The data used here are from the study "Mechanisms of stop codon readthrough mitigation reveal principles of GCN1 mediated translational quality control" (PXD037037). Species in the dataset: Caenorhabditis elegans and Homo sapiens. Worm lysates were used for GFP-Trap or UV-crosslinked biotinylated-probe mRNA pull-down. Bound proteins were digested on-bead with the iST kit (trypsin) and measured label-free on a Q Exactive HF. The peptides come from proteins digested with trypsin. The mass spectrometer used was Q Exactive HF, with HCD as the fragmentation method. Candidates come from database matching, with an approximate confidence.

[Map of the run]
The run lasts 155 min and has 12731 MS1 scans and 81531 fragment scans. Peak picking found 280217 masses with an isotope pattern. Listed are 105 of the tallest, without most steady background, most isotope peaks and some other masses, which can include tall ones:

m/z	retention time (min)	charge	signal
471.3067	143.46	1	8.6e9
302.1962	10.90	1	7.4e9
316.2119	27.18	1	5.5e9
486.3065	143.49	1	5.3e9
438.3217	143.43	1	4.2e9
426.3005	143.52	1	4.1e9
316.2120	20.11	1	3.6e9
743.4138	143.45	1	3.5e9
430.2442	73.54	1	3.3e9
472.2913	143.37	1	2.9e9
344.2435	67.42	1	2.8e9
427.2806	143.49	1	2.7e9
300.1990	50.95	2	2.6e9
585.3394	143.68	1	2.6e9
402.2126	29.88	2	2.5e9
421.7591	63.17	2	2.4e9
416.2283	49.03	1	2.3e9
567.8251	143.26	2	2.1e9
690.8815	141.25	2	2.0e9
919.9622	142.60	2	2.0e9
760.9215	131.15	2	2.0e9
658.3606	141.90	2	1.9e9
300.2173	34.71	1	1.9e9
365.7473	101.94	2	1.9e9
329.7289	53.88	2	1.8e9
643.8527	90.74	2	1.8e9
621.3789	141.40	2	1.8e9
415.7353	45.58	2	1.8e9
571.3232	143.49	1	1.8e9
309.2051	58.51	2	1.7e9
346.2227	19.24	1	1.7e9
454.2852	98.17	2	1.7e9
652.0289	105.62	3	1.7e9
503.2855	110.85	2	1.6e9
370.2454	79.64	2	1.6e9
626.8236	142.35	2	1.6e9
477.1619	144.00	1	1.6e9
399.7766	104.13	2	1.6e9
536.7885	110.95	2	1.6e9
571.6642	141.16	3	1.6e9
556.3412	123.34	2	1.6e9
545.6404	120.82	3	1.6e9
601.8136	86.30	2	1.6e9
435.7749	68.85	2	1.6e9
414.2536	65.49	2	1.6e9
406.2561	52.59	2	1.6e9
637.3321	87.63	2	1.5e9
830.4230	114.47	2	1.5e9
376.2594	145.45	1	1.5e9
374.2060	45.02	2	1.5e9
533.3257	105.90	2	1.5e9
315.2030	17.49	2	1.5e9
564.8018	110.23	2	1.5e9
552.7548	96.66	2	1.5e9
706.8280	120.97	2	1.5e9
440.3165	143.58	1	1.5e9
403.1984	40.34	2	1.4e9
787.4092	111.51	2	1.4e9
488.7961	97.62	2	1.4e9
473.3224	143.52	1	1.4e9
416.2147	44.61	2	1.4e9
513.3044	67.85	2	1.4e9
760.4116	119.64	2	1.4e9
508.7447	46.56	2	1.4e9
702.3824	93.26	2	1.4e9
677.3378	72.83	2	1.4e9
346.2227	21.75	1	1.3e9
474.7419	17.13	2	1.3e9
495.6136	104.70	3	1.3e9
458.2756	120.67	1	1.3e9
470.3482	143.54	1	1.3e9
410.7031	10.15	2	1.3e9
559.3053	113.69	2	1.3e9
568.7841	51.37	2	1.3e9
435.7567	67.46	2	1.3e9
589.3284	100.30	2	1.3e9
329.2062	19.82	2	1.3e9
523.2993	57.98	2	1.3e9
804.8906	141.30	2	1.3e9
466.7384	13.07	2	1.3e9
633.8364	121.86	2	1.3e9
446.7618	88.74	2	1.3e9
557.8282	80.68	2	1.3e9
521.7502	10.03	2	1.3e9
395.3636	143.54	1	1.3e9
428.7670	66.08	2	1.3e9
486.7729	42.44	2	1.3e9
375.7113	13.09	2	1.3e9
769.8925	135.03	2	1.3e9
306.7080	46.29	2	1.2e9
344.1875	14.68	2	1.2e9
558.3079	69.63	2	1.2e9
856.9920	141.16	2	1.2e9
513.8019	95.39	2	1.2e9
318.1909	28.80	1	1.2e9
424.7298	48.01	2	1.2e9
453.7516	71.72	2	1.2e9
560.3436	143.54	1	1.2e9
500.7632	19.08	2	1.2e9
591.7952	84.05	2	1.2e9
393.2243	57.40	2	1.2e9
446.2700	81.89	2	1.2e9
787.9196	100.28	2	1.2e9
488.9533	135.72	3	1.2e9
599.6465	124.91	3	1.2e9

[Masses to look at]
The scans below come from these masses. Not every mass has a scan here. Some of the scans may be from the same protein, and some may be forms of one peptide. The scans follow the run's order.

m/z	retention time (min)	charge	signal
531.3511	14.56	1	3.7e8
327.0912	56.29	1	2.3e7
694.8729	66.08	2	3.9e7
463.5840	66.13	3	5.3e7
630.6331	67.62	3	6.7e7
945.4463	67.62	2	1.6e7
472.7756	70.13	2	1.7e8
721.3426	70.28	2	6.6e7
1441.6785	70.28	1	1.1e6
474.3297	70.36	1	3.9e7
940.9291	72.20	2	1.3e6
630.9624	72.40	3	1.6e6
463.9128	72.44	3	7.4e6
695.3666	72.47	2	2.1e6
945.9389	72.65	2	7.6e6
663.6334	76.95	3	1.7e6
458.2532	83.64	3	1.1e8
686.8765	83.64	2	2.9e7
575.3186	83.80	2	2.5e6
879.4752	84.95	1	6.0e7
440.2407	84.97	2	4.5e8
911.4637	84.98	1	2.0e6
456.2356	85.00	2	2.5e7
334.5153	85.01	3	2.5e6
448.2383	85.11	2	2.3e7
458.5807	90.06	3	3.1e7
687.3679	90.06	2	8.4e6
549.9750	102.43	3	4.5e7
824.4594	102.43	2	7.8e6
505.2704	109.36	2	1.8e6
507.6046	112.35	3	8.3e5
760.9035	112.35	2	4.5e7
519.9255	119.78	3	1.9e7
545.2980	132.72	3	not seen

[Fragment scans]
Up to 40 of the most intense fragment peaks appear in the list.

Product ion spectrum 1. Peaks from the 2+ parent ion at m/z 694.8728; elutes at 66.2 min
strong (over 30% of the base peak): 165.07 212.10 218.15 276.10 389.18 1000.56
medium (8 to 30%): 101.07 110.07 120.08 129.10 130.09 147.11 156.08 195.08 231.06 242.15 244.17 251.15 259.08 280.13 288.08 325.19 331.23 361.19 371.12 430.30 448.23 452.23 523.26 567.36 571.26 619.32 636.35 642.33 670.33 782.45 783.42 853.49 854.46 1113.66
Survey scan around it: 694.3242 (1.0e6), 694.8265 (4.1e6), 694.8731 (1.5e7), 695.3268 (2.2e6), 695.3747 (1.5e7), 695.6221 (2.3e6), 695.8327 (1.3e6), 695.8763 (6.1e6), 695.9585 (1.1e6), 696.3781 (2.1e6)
Likeliest peptide: M[Oxidation]QIFATNHVIAK (firm)
Explained peaks:
101.07  immonium Q
110.07  immonium H
120.08  immonium F
129.10  y1-H2O
130.09  y1-NH3
147.11  y1
212.10  b2-CH4SO
218.15  y2
242.15  internal QI
259.08  b2-NH3
276.10  b2
325.19  b3-CH4SO
331.23  y3
361.19  a3
389.18  b3
430.30  y4
452.23  internal TNHV
567.36  y5
782.45  y7
853.49  y8
1000.56  y9

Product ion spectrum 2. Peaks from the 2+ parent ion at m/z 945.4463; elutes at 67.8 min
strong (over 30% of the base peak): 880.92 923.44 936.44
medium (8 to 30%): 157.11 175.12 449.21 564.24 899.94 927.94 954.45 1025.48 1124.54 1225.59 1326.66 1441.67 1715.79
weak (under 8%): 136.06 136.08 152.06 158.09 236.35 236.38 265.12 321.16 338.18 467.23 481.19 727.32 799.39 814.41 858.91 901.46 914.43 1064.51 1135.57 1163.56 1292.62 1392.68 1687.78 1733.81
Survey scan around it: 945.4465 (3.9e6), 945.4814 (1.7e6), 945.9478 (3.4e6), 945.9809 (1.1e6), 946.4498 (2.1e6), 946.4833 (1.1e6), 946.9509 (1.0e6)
Likeliest peptide: EYRDTTVAGAVTQC[Carbamidomethyl]YR (firm)
Explained peaks:
136.08  immonium Y
157.11  y1-H2O
158.09  y1-NH3
175.12  y1
265.12  a2
321.16  y2-NH3
338.18  y2
449.21  b3
481.19  y3-NH3
564.24  b4
727.32  y5
799.39  y14++
880.92  y15++
936.44  b8
954.45  y8
1025.48  y9
1064.51  b10
1124.54  y10
1135.57  a11
1163.56  b11
1225.59  y11
1326.66  y12
1392.68  b13
1441.67  y13
1687.78  a15
1715.79  b15

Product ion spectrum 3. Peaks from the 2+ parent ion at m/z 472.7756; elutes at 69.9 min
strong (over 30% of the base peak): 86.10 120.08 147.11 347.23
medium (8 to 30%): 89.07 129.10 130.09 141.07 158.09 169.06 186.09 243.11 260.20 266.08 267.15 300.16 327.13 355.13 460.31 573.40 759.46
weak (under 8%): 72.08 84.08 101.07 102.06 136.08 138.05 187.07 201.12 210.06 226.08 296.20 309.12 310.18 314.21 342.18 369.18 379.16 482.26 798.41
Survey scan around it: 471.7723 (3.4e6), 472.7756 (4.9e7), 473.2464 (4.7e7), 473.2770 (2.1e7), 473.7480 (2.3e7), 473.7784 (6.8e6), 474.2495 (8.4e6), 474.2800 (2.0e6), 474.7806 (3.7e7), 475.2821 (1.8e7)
Likeliest peptide: ANGEILSIK (firm)
Explained peaks:
84.08  immonium K-NH3
86.10  immonium L/I
102.06  immonium E
129.10  y1-H2O
130.09  y1-NH3
147.11  y1
158.09  a2
169.06  b2-NH3
186.09  b2
187.07  internal GE
201.12  internal LS
226.08  b3-NH3
243.11  b3
260.20  y2
296.20  internal ILS-H2O
300.16  internal GEI
314.21  internal ILS
347.23  y3
355.13  b4-NH3
460.31  y4
573.40  y5
759.46  y7

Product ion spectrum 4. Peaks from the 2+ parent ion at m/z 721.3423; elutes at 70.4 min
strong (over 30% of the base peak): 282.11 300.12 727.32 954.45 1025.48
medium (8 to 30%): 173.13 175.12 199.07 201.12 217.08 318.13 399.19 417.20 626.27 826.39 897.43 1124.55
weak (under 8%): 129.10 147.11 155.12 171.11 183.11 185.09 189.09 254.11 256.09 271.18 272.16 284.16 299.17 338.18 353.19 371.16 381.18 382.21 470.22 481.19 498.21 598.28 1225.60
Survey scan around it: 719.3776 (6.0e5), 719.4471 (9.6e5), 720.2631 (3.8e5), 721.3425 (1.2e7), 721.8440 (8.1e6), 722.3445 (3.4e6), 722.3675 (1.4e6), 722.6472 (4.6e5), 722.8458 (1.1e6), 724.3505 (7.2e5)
Compared with scan 2, the neutral mass is about 448.21 Da lighter. The peaks in common include that scan's y1, y2, y5, y8, y9, y10 and y11.
Likeliest peptide: DTTVAGAVTQC[Carbamidomethyl]YR (firm)
Explained peaks:
171.11  internal VA
173.13  internal TV-CO
175.12  y1
183.11  internal TV-H2O
189.09  a2
199.07  b2-H2O
201.12  internal TV
217.08  b2
272.16  internal TVA
299.17  internal VAGA
300.12  b3-H2O
318.13  b3
338.18  y2
399.19  b4-H2O
417.20  b4
470.22  b5-H2O
481.19  y3-NH3
498.21  y3
598.28  b7-H2O
626.27  y4
727.32  y5
826.39  y6
897.43  y7
954.45  y8
1025.48  y9
1124.55  y10
1225.60  y11

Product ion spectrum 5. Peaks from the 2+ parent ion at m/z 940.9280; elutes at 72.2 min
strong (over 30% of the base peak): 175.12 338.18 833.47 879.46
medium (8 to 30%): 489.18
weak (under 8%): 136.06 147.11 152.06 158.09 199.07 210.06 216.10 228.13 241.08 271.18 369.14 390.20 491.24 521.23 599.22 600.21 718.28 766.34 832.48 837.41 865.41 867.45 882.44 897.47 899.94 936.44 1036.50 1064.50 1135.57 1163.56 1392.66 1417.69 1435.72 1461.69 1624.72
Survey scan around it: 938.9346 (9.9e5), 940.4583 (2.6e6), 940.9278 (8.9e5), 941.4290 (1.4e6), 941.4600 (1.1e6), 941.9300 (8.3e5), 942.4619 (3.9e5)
Relative to scan 2, the neutral mass is about 9.04 Da lighter. Recurring here: that scan's b8, b10, b11, b13, y1 and y2. Moved by the same mass: scan 2's y5 to 718.28.
Likeliest peptide: EYRDTTVAGAVTQC[Trioxidation]YR (fair)
Explained peaks:
158.09  y1-NH3
175.12  y1
228.13  internal VAG
338.18  y2
489.18  y3
599.22  y4-H2O
600.21  y4-NH3
718.28  y5
766.34  b6
837.41  a7
865.41  b7
936.44  b8
1036.50  a10
1064.50  b10
1135.57  a11
1163.56  b11
1392.66  b13

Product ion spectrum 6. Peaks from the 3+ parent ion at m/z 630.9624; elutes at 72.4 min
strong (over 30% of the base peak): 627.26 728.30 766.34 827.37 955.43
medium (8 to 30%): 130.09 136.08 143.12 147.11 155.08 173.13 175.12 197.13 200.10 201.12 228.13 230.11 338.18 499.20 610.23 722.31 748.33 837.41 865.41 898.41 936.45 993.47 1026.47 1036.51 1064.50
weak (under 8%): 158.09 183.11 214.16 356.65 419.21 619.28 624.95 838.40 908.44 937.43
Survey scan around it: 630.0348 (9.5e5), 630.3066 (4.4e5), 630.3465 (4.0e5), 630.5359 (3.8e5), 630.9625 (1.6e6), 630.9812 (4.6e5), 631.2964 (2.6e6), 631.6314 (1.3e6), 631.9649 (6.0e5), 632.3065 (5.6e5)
Compared with scan 2, this peptide measures about 0.99 Da heavier. The peaks in common include that scan's b8, b10, y1 and y2. Moved by the same mass: that scan's y5 to 728.30, y8 to 955.43, y9 to 1026.47.
Likeliest peptide: EYRDTTVAGAVTQ[Deamidated]C[Carbamidomethyl]YR (good)
Explained peaks:
136.08  immonium Y
158.09  y1-NH3
173.13  internal TV-CO
175.12  y1
183.11  internal TV-H2O
200.10  internal AGA
201.12  internal TV
228.13  internal VAG
338.18  y2
610.23  y4-NH3
624.95  parent-H2O+++
627.26  y4
728.30  y5
748.33  b6-H2O
766.34  b6
827.37  y6
837.41  a7
865.41  b7
898.41  y7
908.44  a8
936.45  b8
955.43  y8
993.47  b9
1026.47  y9
1036.51  a10
1064.50  b10

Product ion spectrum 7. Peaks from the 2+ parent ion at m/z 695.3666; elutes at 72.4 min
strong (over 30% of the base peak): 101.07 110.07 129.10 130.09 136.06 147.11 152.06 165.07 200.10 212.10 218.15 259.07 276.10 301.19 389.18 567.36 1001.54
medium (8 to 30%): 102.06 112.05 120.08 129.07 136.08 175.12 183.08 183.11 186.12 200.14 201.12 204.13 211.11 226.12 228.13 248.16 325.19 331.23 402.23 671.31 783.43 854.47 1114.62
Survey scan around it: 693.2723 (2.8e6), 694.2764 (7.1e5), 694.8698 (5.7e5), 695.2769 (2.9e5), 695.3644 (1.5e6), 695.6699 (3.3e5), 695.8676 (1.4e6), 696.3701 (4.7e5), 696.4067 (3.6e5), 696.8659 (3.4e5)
Against scan 1, this peptide measures about 0.99 Da heavier. Recurring here: that scan's b2, b3, y1, y2, y3 and y5. Shifted by that mass: scan 1's y7 to 783.43, y8 to 854.47, y9 to 1001.54.
Likeliest peptide: M[Oxidation]QIFATN[Deamidated]HVIAK (firm)
Explained peaks:
101.07  immonium Q
110.07  immonium H
120.08  immonium F
129.10  y1-H2O
130.09  y1-NH3
147.11  y1
200.14  y2-H2O
201.12  y2-NH3
212.10  b2-CH4SO
218.15  y2
259.07  b2-NH3
276.10  b2
325.19  b3-CH4SO
331.23  y3
389.18  b3
567.36  y5
783.43  y7
854.47  y8
1001.54  y9
1114.62  y10

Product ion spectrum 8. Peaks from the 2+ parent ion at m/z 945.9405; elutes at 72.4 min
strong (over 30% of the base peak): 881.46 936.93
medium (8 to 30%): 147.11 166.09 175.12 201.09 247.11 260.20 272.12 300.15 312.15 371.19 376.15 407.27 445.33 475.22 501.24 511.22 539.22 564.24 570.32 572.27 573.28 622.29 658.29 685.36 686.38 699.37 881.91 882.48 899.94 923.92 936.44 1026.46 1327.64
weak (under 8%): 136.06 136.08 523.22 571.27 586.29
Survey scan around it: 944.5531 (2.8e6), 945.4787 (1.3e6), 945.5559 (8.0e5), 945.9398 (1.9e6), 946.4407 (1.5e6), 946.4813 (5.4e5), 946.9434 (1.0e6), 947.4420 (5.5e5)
Same neutral mass as scan 6, at another charge and at about the same time. The peaks in common include scan 6's b8, y1 and y9.
Likeliest peptide: EYRDTTVAGAVTQ[Deamidated]C[Carbamidomethyl]YR (fair)
Explained peaks:
136.08  immonium Y
175.12  y1
564.24  b4
573.28  b11-H2O++
936.44  b8
936.93  parent-H2O++
1026.46  y9
1327.64  y12

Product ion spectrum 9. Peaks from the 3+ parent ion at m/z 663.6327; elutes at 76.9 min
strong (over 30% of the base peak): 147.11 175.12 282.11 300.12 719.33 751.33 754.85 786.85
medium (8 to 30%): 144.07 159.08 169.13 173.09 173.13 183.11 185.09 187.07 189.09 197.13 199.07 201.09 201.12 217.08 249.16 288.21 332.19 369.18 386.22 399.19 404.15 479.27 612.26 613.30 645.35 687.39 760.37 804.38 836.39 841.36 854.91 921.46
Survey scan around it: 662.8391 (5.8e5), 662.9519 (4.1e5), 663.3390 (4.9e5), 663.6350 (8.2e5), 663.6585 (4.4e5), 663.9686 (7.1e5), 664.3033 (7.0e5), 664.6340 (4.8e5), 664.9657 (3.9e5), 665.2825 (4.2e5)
Likeliest peptide: DTTVAGAVTQ[Deamidated]C[Carbamidomethyl]YRDM[Oxidation]GAR (fair)
Explained peaks:
175.12  y1
189.09  a2
199.07  b2-H2O
217.08  b2
300.12  b3-H2O
386.22  y4-CH4SO
399.19  b4-H2O
719.33  y13-CH4SO++
751.33  y13++
754.85  y14-CH4SO++
786.85  y14++
804.38  y15-CH4SO++
836.39  y15++

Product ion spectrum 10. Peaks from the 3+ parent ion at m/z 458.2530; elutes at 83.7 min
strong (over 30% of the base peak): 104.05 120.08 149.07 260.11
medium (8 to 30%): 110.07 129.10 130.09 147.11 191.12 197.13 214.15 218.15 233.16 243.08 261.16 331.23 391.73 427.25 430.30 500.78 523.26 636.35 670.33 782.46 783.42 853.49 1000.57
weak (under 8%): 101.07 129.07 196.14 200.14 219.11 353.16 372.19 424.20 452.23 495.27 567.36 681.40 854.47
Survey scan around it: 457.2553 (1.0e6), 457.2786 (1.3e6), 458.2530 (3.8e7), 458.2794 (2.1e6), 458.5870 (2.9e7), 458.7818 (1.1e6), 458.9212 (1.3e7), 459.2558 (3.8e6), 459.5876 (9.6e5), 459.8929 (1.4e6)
Relative to scan 1, the neutral mass is about 15.99 Da lighter. Shared peaks include that scan's y1, y2, y3, y4, y5, y7, y8 and y9. Moved by the same mass: that scan's b2 to 260.11.
Likeliest peptide: MQIFATNHVIAK (firm)
Explained peaks:
101.07  immonium Q
104.05  immonium M
110.07  immonium H
120.08  immonium F
129.10  y1-H2O
130.09  y1-NH3
147.11  y1
191.12  internal FA-CO
200.14  y2-H2O
218.15  y2
219.11  internal FA
233.16  internal IF-CO
243.08  b2-NH3
260.11  b2
261.16  internal IF
331.23  y3
353.16  internal TNH
391.73  y7++
424.20  internal ATNH
427.25  y8++
430.30  y4
452.23  internal TNHV
500.78  y9++
567.36  y5
681.40  y6
782.46  y7
853.49  y8
1000.57  y9

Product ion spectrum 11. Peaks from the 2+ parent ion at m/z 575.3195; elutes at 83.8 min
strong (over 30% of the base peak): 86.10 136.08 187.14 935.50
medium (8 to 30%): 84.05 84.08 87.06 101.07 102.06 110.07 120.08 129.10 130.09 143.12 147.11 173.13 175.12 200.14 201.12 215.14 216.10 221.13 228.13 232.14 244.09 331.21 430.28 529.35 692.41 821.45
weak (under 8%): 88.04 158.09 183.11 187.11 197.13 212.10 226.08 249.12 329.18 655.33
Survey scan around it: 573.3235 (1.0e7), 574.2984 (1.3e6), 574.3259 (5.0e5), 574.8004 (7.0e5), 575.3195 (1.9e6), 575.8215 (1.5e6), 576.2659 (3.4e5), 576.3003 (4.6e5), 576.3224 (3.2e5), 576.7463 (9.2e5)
Likeliest peptide: TLNEYVVVGR (firm)
Explained peaks:
84.05  immonium E-H2O
86.10  immonium L/I
87.06  immonium N
102.06  immonium E
136.08  immonium Y
158.09  y1-NH3
175.12  y1
187.14  a2
197.13  b2-H2O
200.14  internal LN-CO
215.14  b2
216.10  internal NE-CO
226.08  internal NE-H2O
228.13  internal LN
232.14  y2
244.09  internal NE
329.18  b3
331.21  y3
430.28  y4
529.35  y5
692.41  y6
821.45  y7
935.50  y8

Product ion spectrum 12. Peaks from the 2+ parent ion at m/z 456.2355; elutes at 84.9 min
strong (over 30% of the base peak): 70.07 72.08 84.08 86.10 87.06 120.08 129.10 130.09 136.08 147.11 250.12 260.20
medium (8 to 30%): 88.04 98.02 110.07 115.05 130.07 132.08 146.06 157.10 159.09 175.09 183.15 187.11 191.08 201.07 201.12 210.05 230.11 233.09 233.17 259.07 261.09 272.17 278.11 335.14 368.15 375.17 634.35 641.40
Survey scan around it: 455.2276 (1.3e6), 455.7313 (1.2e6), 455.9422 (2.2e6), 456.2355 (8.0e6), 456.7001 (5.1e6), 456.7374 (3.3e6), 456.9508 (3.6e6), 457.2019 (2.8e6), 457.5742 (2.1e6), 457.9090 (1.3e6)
Likeliest peptide: NYGVW[Dioxidation]LK (good)
Explained peaks:
72.08  immonium V
84.08  immonium K-NH3
86.10  immonium L/I
87.06  a1
129.10  y1-H2O
130.09  y1-NH3
136.08  immonium Y
147.11  y1
157.10  internal GV
159.09  immonium W
250.12  a2
260.20  y2
261.09  b2-NH3
278.11  b2
335.14  b3
375.17  internal GVW[Dioxidation]
634.35  y5

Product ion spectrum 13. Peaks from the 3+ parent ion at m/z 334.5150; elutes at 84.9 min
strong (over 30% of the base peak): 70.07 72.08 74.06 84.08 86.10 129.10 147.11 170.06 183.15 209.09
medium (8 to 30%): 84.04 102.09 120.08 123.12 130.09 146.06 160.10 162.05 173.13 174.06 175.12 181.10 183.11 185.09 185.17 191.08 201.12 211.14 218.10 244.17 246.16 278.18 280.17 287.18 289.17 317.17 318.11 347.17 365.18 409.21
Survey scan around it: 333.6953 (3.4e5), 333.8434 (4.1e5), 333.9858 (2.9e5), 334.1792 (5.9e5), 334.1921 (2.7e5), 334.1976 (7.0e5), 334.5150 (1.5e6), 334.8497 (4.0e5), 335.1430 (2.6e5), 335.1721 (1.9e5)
Likeliest peptide: unidentified

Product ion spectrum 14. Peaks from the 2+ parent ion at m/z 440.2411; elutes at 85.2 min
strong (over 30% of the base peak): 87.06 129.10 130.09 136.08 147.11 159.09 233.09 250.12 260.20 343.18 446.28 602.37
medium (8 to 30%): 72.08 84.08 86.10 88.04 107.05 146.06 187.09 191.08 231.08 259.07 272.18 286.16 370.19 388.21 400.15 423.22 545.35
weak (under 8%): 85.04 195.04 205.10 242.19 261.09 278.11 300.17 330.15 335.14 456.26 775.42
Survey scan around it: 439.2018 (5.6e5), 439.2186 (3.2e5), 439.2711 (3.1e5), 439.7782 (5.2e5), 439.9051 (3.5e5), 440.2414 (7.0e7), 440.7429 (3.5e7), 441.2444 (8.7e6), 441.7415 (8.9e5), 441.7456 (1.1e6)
Against scan 12, this peptide measures about 31.99 Da lighter. The peaks in common include scan 12's b2, b3, y1 and y2. Moved by the same mass: scan 12's y5 to 602.37.
Likeliest peptide: NYGVWLK (firm)
Explained peaks:
72.08  immonium V
84.08  immonium K-NH3
86.10  immonium L/I
87.06  a1
129.10  y1-H2O
130.09  y1-NH3
136.08  immonium Y
147.11  y1
159.09  immonium W
242.19  y2-H2O
250.12  a2
260.20  y2
261.09  b2-NH3
272.18  internal WL-CO
278.11  b2
286.16  internal VW
300.17  internal WL
335.14  b3
343.18  internal GVW
446.28  y3
456.26  internal GVWL
545.35  y4
602.37  y5

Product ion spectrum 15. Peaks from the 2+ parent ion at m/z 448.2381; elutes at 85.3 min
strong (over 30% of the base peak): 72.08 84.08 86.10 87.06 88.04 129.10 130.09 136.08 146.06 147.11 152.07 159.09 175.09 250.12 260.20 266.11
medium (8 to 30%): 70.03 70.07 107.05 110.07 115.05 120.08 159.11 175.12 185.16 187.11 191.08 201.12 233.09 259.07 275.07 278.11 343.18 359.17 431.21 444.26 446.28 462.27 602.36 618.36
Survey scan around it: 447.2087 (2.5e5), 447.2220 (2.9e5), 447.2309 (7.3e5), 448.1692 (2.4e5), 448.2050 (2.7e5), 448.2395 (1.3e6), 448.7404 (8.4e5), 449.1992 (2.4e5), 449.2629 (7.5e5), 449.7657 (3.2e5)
Relative to scan 14, this peptide measures about 15.99 Da heavier. Recurring here: that scan's b2, y1 and y2. Moved by the same mass: scan 14's y3 to 462.27, y5 to 618.36.
Likeliest peptide: NYGVW[Oxidation]LK (tentative)
Explained peaks:
72.08  immonium V
84.08  immonium K-NH3
86.10  immonium L/I
87.06  a1
129.10  y1-H2O
130.09  y1-NH3
136.08  immonium Y
147.11  y1
159.09  immonium W
250.12  a2
260.20  y2
278.11  b2
359.17  internal GVW[Oxidation]
444.26  y3-H2O
462.27  y3
618.36  y5

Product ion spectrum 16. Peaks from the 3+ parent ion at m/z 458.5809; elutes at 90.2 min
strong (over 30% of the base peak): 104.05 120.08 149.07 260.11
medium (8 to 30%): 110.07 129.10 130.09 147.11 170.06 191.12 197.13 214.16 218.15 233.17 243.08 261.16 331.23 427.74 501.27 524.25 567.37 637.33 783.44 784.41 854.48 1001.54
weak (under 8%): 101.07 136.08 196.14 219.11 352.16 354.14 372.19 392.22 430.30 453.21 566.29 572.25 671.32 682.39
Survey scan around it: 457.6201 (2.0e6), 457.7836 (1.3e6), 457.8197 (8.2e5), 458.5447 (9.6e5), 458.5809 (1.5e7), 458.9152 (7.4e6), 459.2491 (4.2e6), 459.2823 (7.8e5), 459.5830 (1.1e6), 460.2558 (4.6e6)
Compared with scan 10, the neutral mass is about 0.98 Da heavier. Shared peaks include that scan's b2, y1, y2, y3, y4 and y5. Moved by the same mass, divided by the ion's charge: scan 10's y6 to 682.39, y7 to 783.44, y7++ to 392.22, y8 to 854.48, y8++ to 427.74.
Likeliest peptide: MQIFATN[Deamidated]HVIAK (firm)
Explained peaks:
101.07  immonium Q
104.05  immonium M
110.07  immonium H
120.08  immonium F
129.10  y1-H2O
130.09  y1-NH3
147.11  y1
191.12  internal FA-CO
218.15  y2
219.11  internal FA
233.17  internal IF-CO
243.08  b2-NH3
260.11  b2
261.16  internal IF
331.23  y3
352.16  internal N[Deamidated]HV
354.14  internal TN[Deamidated]H
392.22  y7++
427.74  y8++
430.30  y4
453.21  internal TN[Deamidated]HV
501.27  y9++
567.37  y5
682.39  y6
783.44  y7
854.48  y8
1001.54  y9

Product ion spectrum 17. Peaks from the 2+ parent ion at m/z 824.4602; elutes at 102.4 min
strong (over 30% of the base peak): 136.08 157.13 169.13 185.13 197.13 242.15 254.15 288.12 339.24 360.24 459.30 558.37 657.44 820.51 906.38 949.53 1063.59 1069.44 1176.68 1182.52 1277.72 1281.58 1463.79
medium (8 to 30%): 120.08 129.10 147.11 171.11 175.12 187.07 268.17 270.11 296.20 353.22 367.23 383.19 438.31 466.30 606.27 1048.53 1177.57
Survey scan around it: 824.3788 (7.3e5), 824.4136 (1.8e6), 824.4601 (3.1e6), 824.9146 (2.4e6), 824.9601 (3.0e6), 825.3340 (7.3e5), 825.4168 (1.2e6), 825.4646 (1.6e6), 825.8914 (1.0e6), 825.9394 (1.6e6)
Likeliest peptide: ALGETLNEYVVVGRK (firm)
Explained peaks:
129.10  y1-H2O
136.08  immonium Y
147.11  y1
157.13  a2
185.13  b2
187.07  internal GE
242.15  b3
270.11  internal GET-H2O
288.12  internal GET
360.24  y3
459.30  y4
558.37  y5
657.44  y6
820.51  y7
1063.59  y9
1176.68  y10
1277.72  y11
1463.79  y13
Likely interfering peptide: LGPVVIYGQDAEC[Carbamidomethyl]AR (2+, m/z 824.41): b2 171.11, y1 175.12, b3 268.17, b4 367.23, b5 466.30, y5 606.27, y8 906.38, y9 1069.44, y10 1182.52, y11 1281.58

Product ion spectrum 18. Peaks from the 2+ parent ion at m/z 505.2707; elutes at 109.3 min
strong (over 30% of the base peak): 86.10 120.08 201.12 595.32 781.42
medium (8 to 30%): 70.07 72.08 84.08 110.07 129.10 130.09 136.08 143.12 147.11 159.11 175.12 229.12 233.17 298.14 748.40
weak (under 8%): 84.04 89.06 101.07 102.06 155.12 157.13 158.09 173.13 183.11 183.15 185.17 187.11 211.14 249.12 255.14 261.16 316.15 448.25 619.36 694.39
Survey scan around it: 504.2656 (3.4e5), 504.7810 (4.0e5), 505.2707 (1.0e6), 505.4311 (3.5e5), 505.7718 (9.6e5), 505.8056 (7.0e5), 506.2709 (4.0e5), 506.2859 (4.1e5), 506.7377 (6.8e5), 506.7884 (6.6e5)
Likeliest peptide: N[Deamidated]LSVFTTAR (firm)
Explained peaks:
72.08  immonium V
86.10  immonium L/I
120.08  immonium F
158.09  y1-NH3
159.11  internal SV-CO
175.12  y1
187.11  internal SV
201.12  a2
229.12  b2
249.12  internal FT
298.14  b3-H2O
316.15  b3
448.25  y4
595.32  y5
694.39  y6
781.42  y7

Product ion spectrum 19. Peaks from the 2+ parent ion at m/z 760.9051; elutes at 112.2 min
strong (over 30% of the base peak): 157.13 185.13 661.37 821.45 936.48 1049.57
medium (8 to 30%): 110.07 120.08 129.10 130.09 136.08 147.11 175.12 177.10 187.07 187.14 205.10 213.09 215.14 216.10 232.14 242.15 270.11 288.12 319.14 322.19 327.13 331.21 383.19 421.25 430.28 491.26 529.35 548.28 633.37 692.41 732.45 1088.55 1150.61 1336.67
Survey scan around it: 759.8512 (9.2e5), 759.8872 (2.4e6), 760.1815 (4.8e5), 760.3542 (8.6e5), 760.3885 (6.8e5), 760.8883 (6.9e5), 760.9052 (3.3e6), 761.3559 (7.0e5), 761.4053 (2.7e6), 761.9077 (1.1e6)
Relative to scan 17, the neutral mass is about 127.11 Da lighter. Recurring here: that scan's b2 and b3. Moved by the same mass: that scan's y9 to 936.48 (y8 here), y10 to 1049.57 (y9 here), y11 to 1150.61 (y10 here), y13 to 1336.67 (y12 here).
Likeliest peptide: ALGETLN[Deamidated]EYVVVGR (firm)
Explained peaks:
136.08  immonium Y
157.13  a2
175.12  y1
185.13  b2
187.07  internal GE
187.14  internal TL-CO
215.14  internal TL
232.14  y2
242.15  b3
270.11  internal GET-H2O
288.12  internal GET
331.21  y3
430.28  y4
529.35  y5
692.41  y6
821.45  y7
936.48  y8
1049.57  y9
1150.61  y10
1336.67  y12

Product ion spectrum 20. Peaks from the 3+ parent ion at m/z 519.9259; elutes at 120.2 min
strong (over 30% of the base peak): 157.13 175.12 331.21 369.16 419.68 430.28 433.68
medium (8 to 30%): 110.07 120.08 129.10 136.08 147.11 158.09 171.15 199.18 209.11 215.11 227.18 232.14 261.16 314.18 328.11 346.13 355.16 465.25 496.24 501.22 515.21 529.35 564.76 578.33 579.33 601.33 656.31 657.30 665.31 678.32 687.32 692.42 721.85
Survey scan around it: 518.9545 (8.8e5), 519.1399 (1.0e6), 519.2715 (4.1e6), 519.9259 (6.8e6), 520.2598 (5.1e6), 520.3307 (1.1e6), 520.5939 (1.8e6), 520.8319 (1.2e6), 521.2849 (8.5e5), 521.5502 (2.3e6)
Relative to scan 19, the neutral mass is about 36.96 Da heavier. Recurring here: that scan's y1, y2, y3, y4 and y5.
Likeliest peptide: ALGETLNEYVVVGR plus a calcium ion in place of two protons (+37.947 Da), site not determined (good)
Explained peaks:
136.08  immonium Y
157.13  a2
158.09  y1-NH3
175.12  y1
215.11  y2-NH3
232.14  y2
314.18  y3-NH3
331.21  y3
430.28  y4
496.24  y13+++
529.35  y5
678.32  y12-H2O++
687.32  y12++

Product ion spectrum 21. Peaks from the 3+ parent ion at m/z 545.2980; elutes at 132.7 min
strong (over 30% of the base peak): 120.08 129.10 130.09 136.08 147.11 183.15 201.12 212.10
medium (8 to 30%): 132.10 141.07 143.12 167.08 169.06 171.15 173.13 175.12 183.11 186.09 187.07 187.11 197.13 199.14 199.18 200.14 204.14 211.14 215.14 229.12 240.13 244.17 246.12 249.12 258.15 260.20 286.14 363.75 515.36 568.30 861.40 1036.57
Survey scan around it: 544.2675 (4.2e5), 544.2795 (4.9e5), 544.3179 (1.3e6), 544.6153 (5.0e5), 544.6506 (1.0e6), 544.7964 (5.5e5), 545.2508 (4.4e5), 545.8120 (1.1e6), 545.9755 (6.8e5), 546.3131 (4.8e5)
Likeliest peptide: ANGEILSIK[Carboxymethyl]QVFEK (speculative)
Explained peaks:
120.08  immonium F
129.10  y1-H2O
130.09  y1-NH3
147.11  y1
169.06  b2-NH3
186.09  b2
258.15  y2-H2O
1036.57  y8

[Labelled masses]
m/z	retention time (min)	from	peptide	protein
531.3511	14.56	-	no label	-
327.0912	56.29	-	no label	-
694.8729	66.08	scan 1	M[Oxidation]QIFATNHVIAK	rpl-18A
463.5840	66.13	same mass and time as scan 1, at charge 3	M[Oxidation]QIFATNHVIAK	rpl-18A
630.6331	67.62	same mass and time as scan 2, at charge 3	EYRDTTVAGAVTQC[Carbamidomethyl]YR	rpl-18A
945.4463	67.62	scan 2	EYRDTTVAGAVTQC[Carbamidomethyl]YR	rpl-18A
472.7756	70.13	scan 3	ANGEILSIK	rpl-18A
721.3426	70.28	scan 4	DTTVAGAVTQC[Carbamidomethyl]YR	rpl-18A
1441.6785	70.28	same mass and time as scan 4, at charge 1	DTTVAGAVTQC[Carbamidomethyl]YR	rpl-18A
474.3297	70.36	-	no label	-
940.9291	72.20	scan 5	EYRDTTVAGAVTQC[Trioxidation]YR (uncertain)	rpl-18A, if the peptide is right
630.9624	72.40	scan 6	EYRDTTVAGAVTQ[Deamidated]C[Carbamidomethyl]YR	rpl-18A
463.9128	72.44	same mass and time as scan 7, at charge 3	M[Oxidation]QIFATN[Deamidated]HVIAK	rpl-18A
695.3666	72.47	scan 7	M[Oxidation]QIFATN[Deamidated]HVIAK	rpl-18A
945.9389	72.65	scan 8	EYRDTTVAGAVTQ[Deamidated]C[Carbamidomethyl]YR (uncertain)	rpl-18A, if the peptide is right
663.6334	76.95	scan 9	DTTVAGAVTQ[Deamidated]C[Carbamidomethyl]YRDM[Oxidation]GAR (uncertain)	rpl-18A, if the peptide is right
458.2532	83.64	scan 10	MQIFATNHVIAK	rpl-18A
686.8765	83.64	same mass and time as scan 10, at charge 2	MQIFATNHVIAK	rpl-18A
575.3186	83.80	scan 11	TLNEYVVVGR	rpl-18A
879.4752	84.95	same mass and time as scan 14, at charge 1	NYGVWLK	rpl-18A
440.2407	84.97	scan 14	NYGVWLK	rpl-18A
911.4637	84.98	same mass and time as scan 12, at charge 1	NYGVW[Dioxidation]LK	rpl-18A
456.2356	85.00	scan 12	NYGVW[Dioxidation]LK	rpl-18A
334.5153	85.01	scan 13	no label	-
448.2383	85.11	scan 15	NYGVW[Oxidation]LK (uncertain)	rpl-18A, if the peptide is right
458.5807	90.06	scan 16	MQIFATN[Deamidated]HVIAK	rpl-18A
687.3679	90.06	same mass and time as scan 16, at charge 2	MQIFATN[Deamidated]HVIAK	rpl-18A
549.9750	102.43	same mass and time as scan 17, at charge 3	ALGETLNEYVVVGRK	rpl-18A
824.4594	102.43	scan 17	ALGETLNEYVVVGRK	rpl-18A
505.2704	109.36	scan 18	N[Deamidated]LSVFTTAR	rpl-18A
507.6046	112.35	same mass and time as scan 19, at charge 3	ALGETLN[Deamidated]EYVVVGR	rpl-18A
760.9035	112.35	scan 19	ALGETLN[Deamidated]EYVVVGR	rpl-18A
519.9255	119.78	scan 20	ALGETLNEYVVVGR + a calcium ion in place of two protons (+37.947 Da) (site open)	rpl-18A
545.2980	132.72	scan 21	ANGEILSIK[Carboxymethyl]QVFEK (only a guess)	rpl-18A, if the peptide is right

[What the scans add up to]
- Scans 1, 2, 3, 4, 6, 7, 10, 11, 12, 14, 16, 17, 18, 19 and 20: 9 peptides of Large ribosomal subunit protein eL20 (rpl-18A, O44480). These scans cover residues 5-19, 33-44, 60-68, 80-86, 99-114 and 166-174 of its 180 residues. Scans 5, 8, 9, 15 and 21 may belong here too.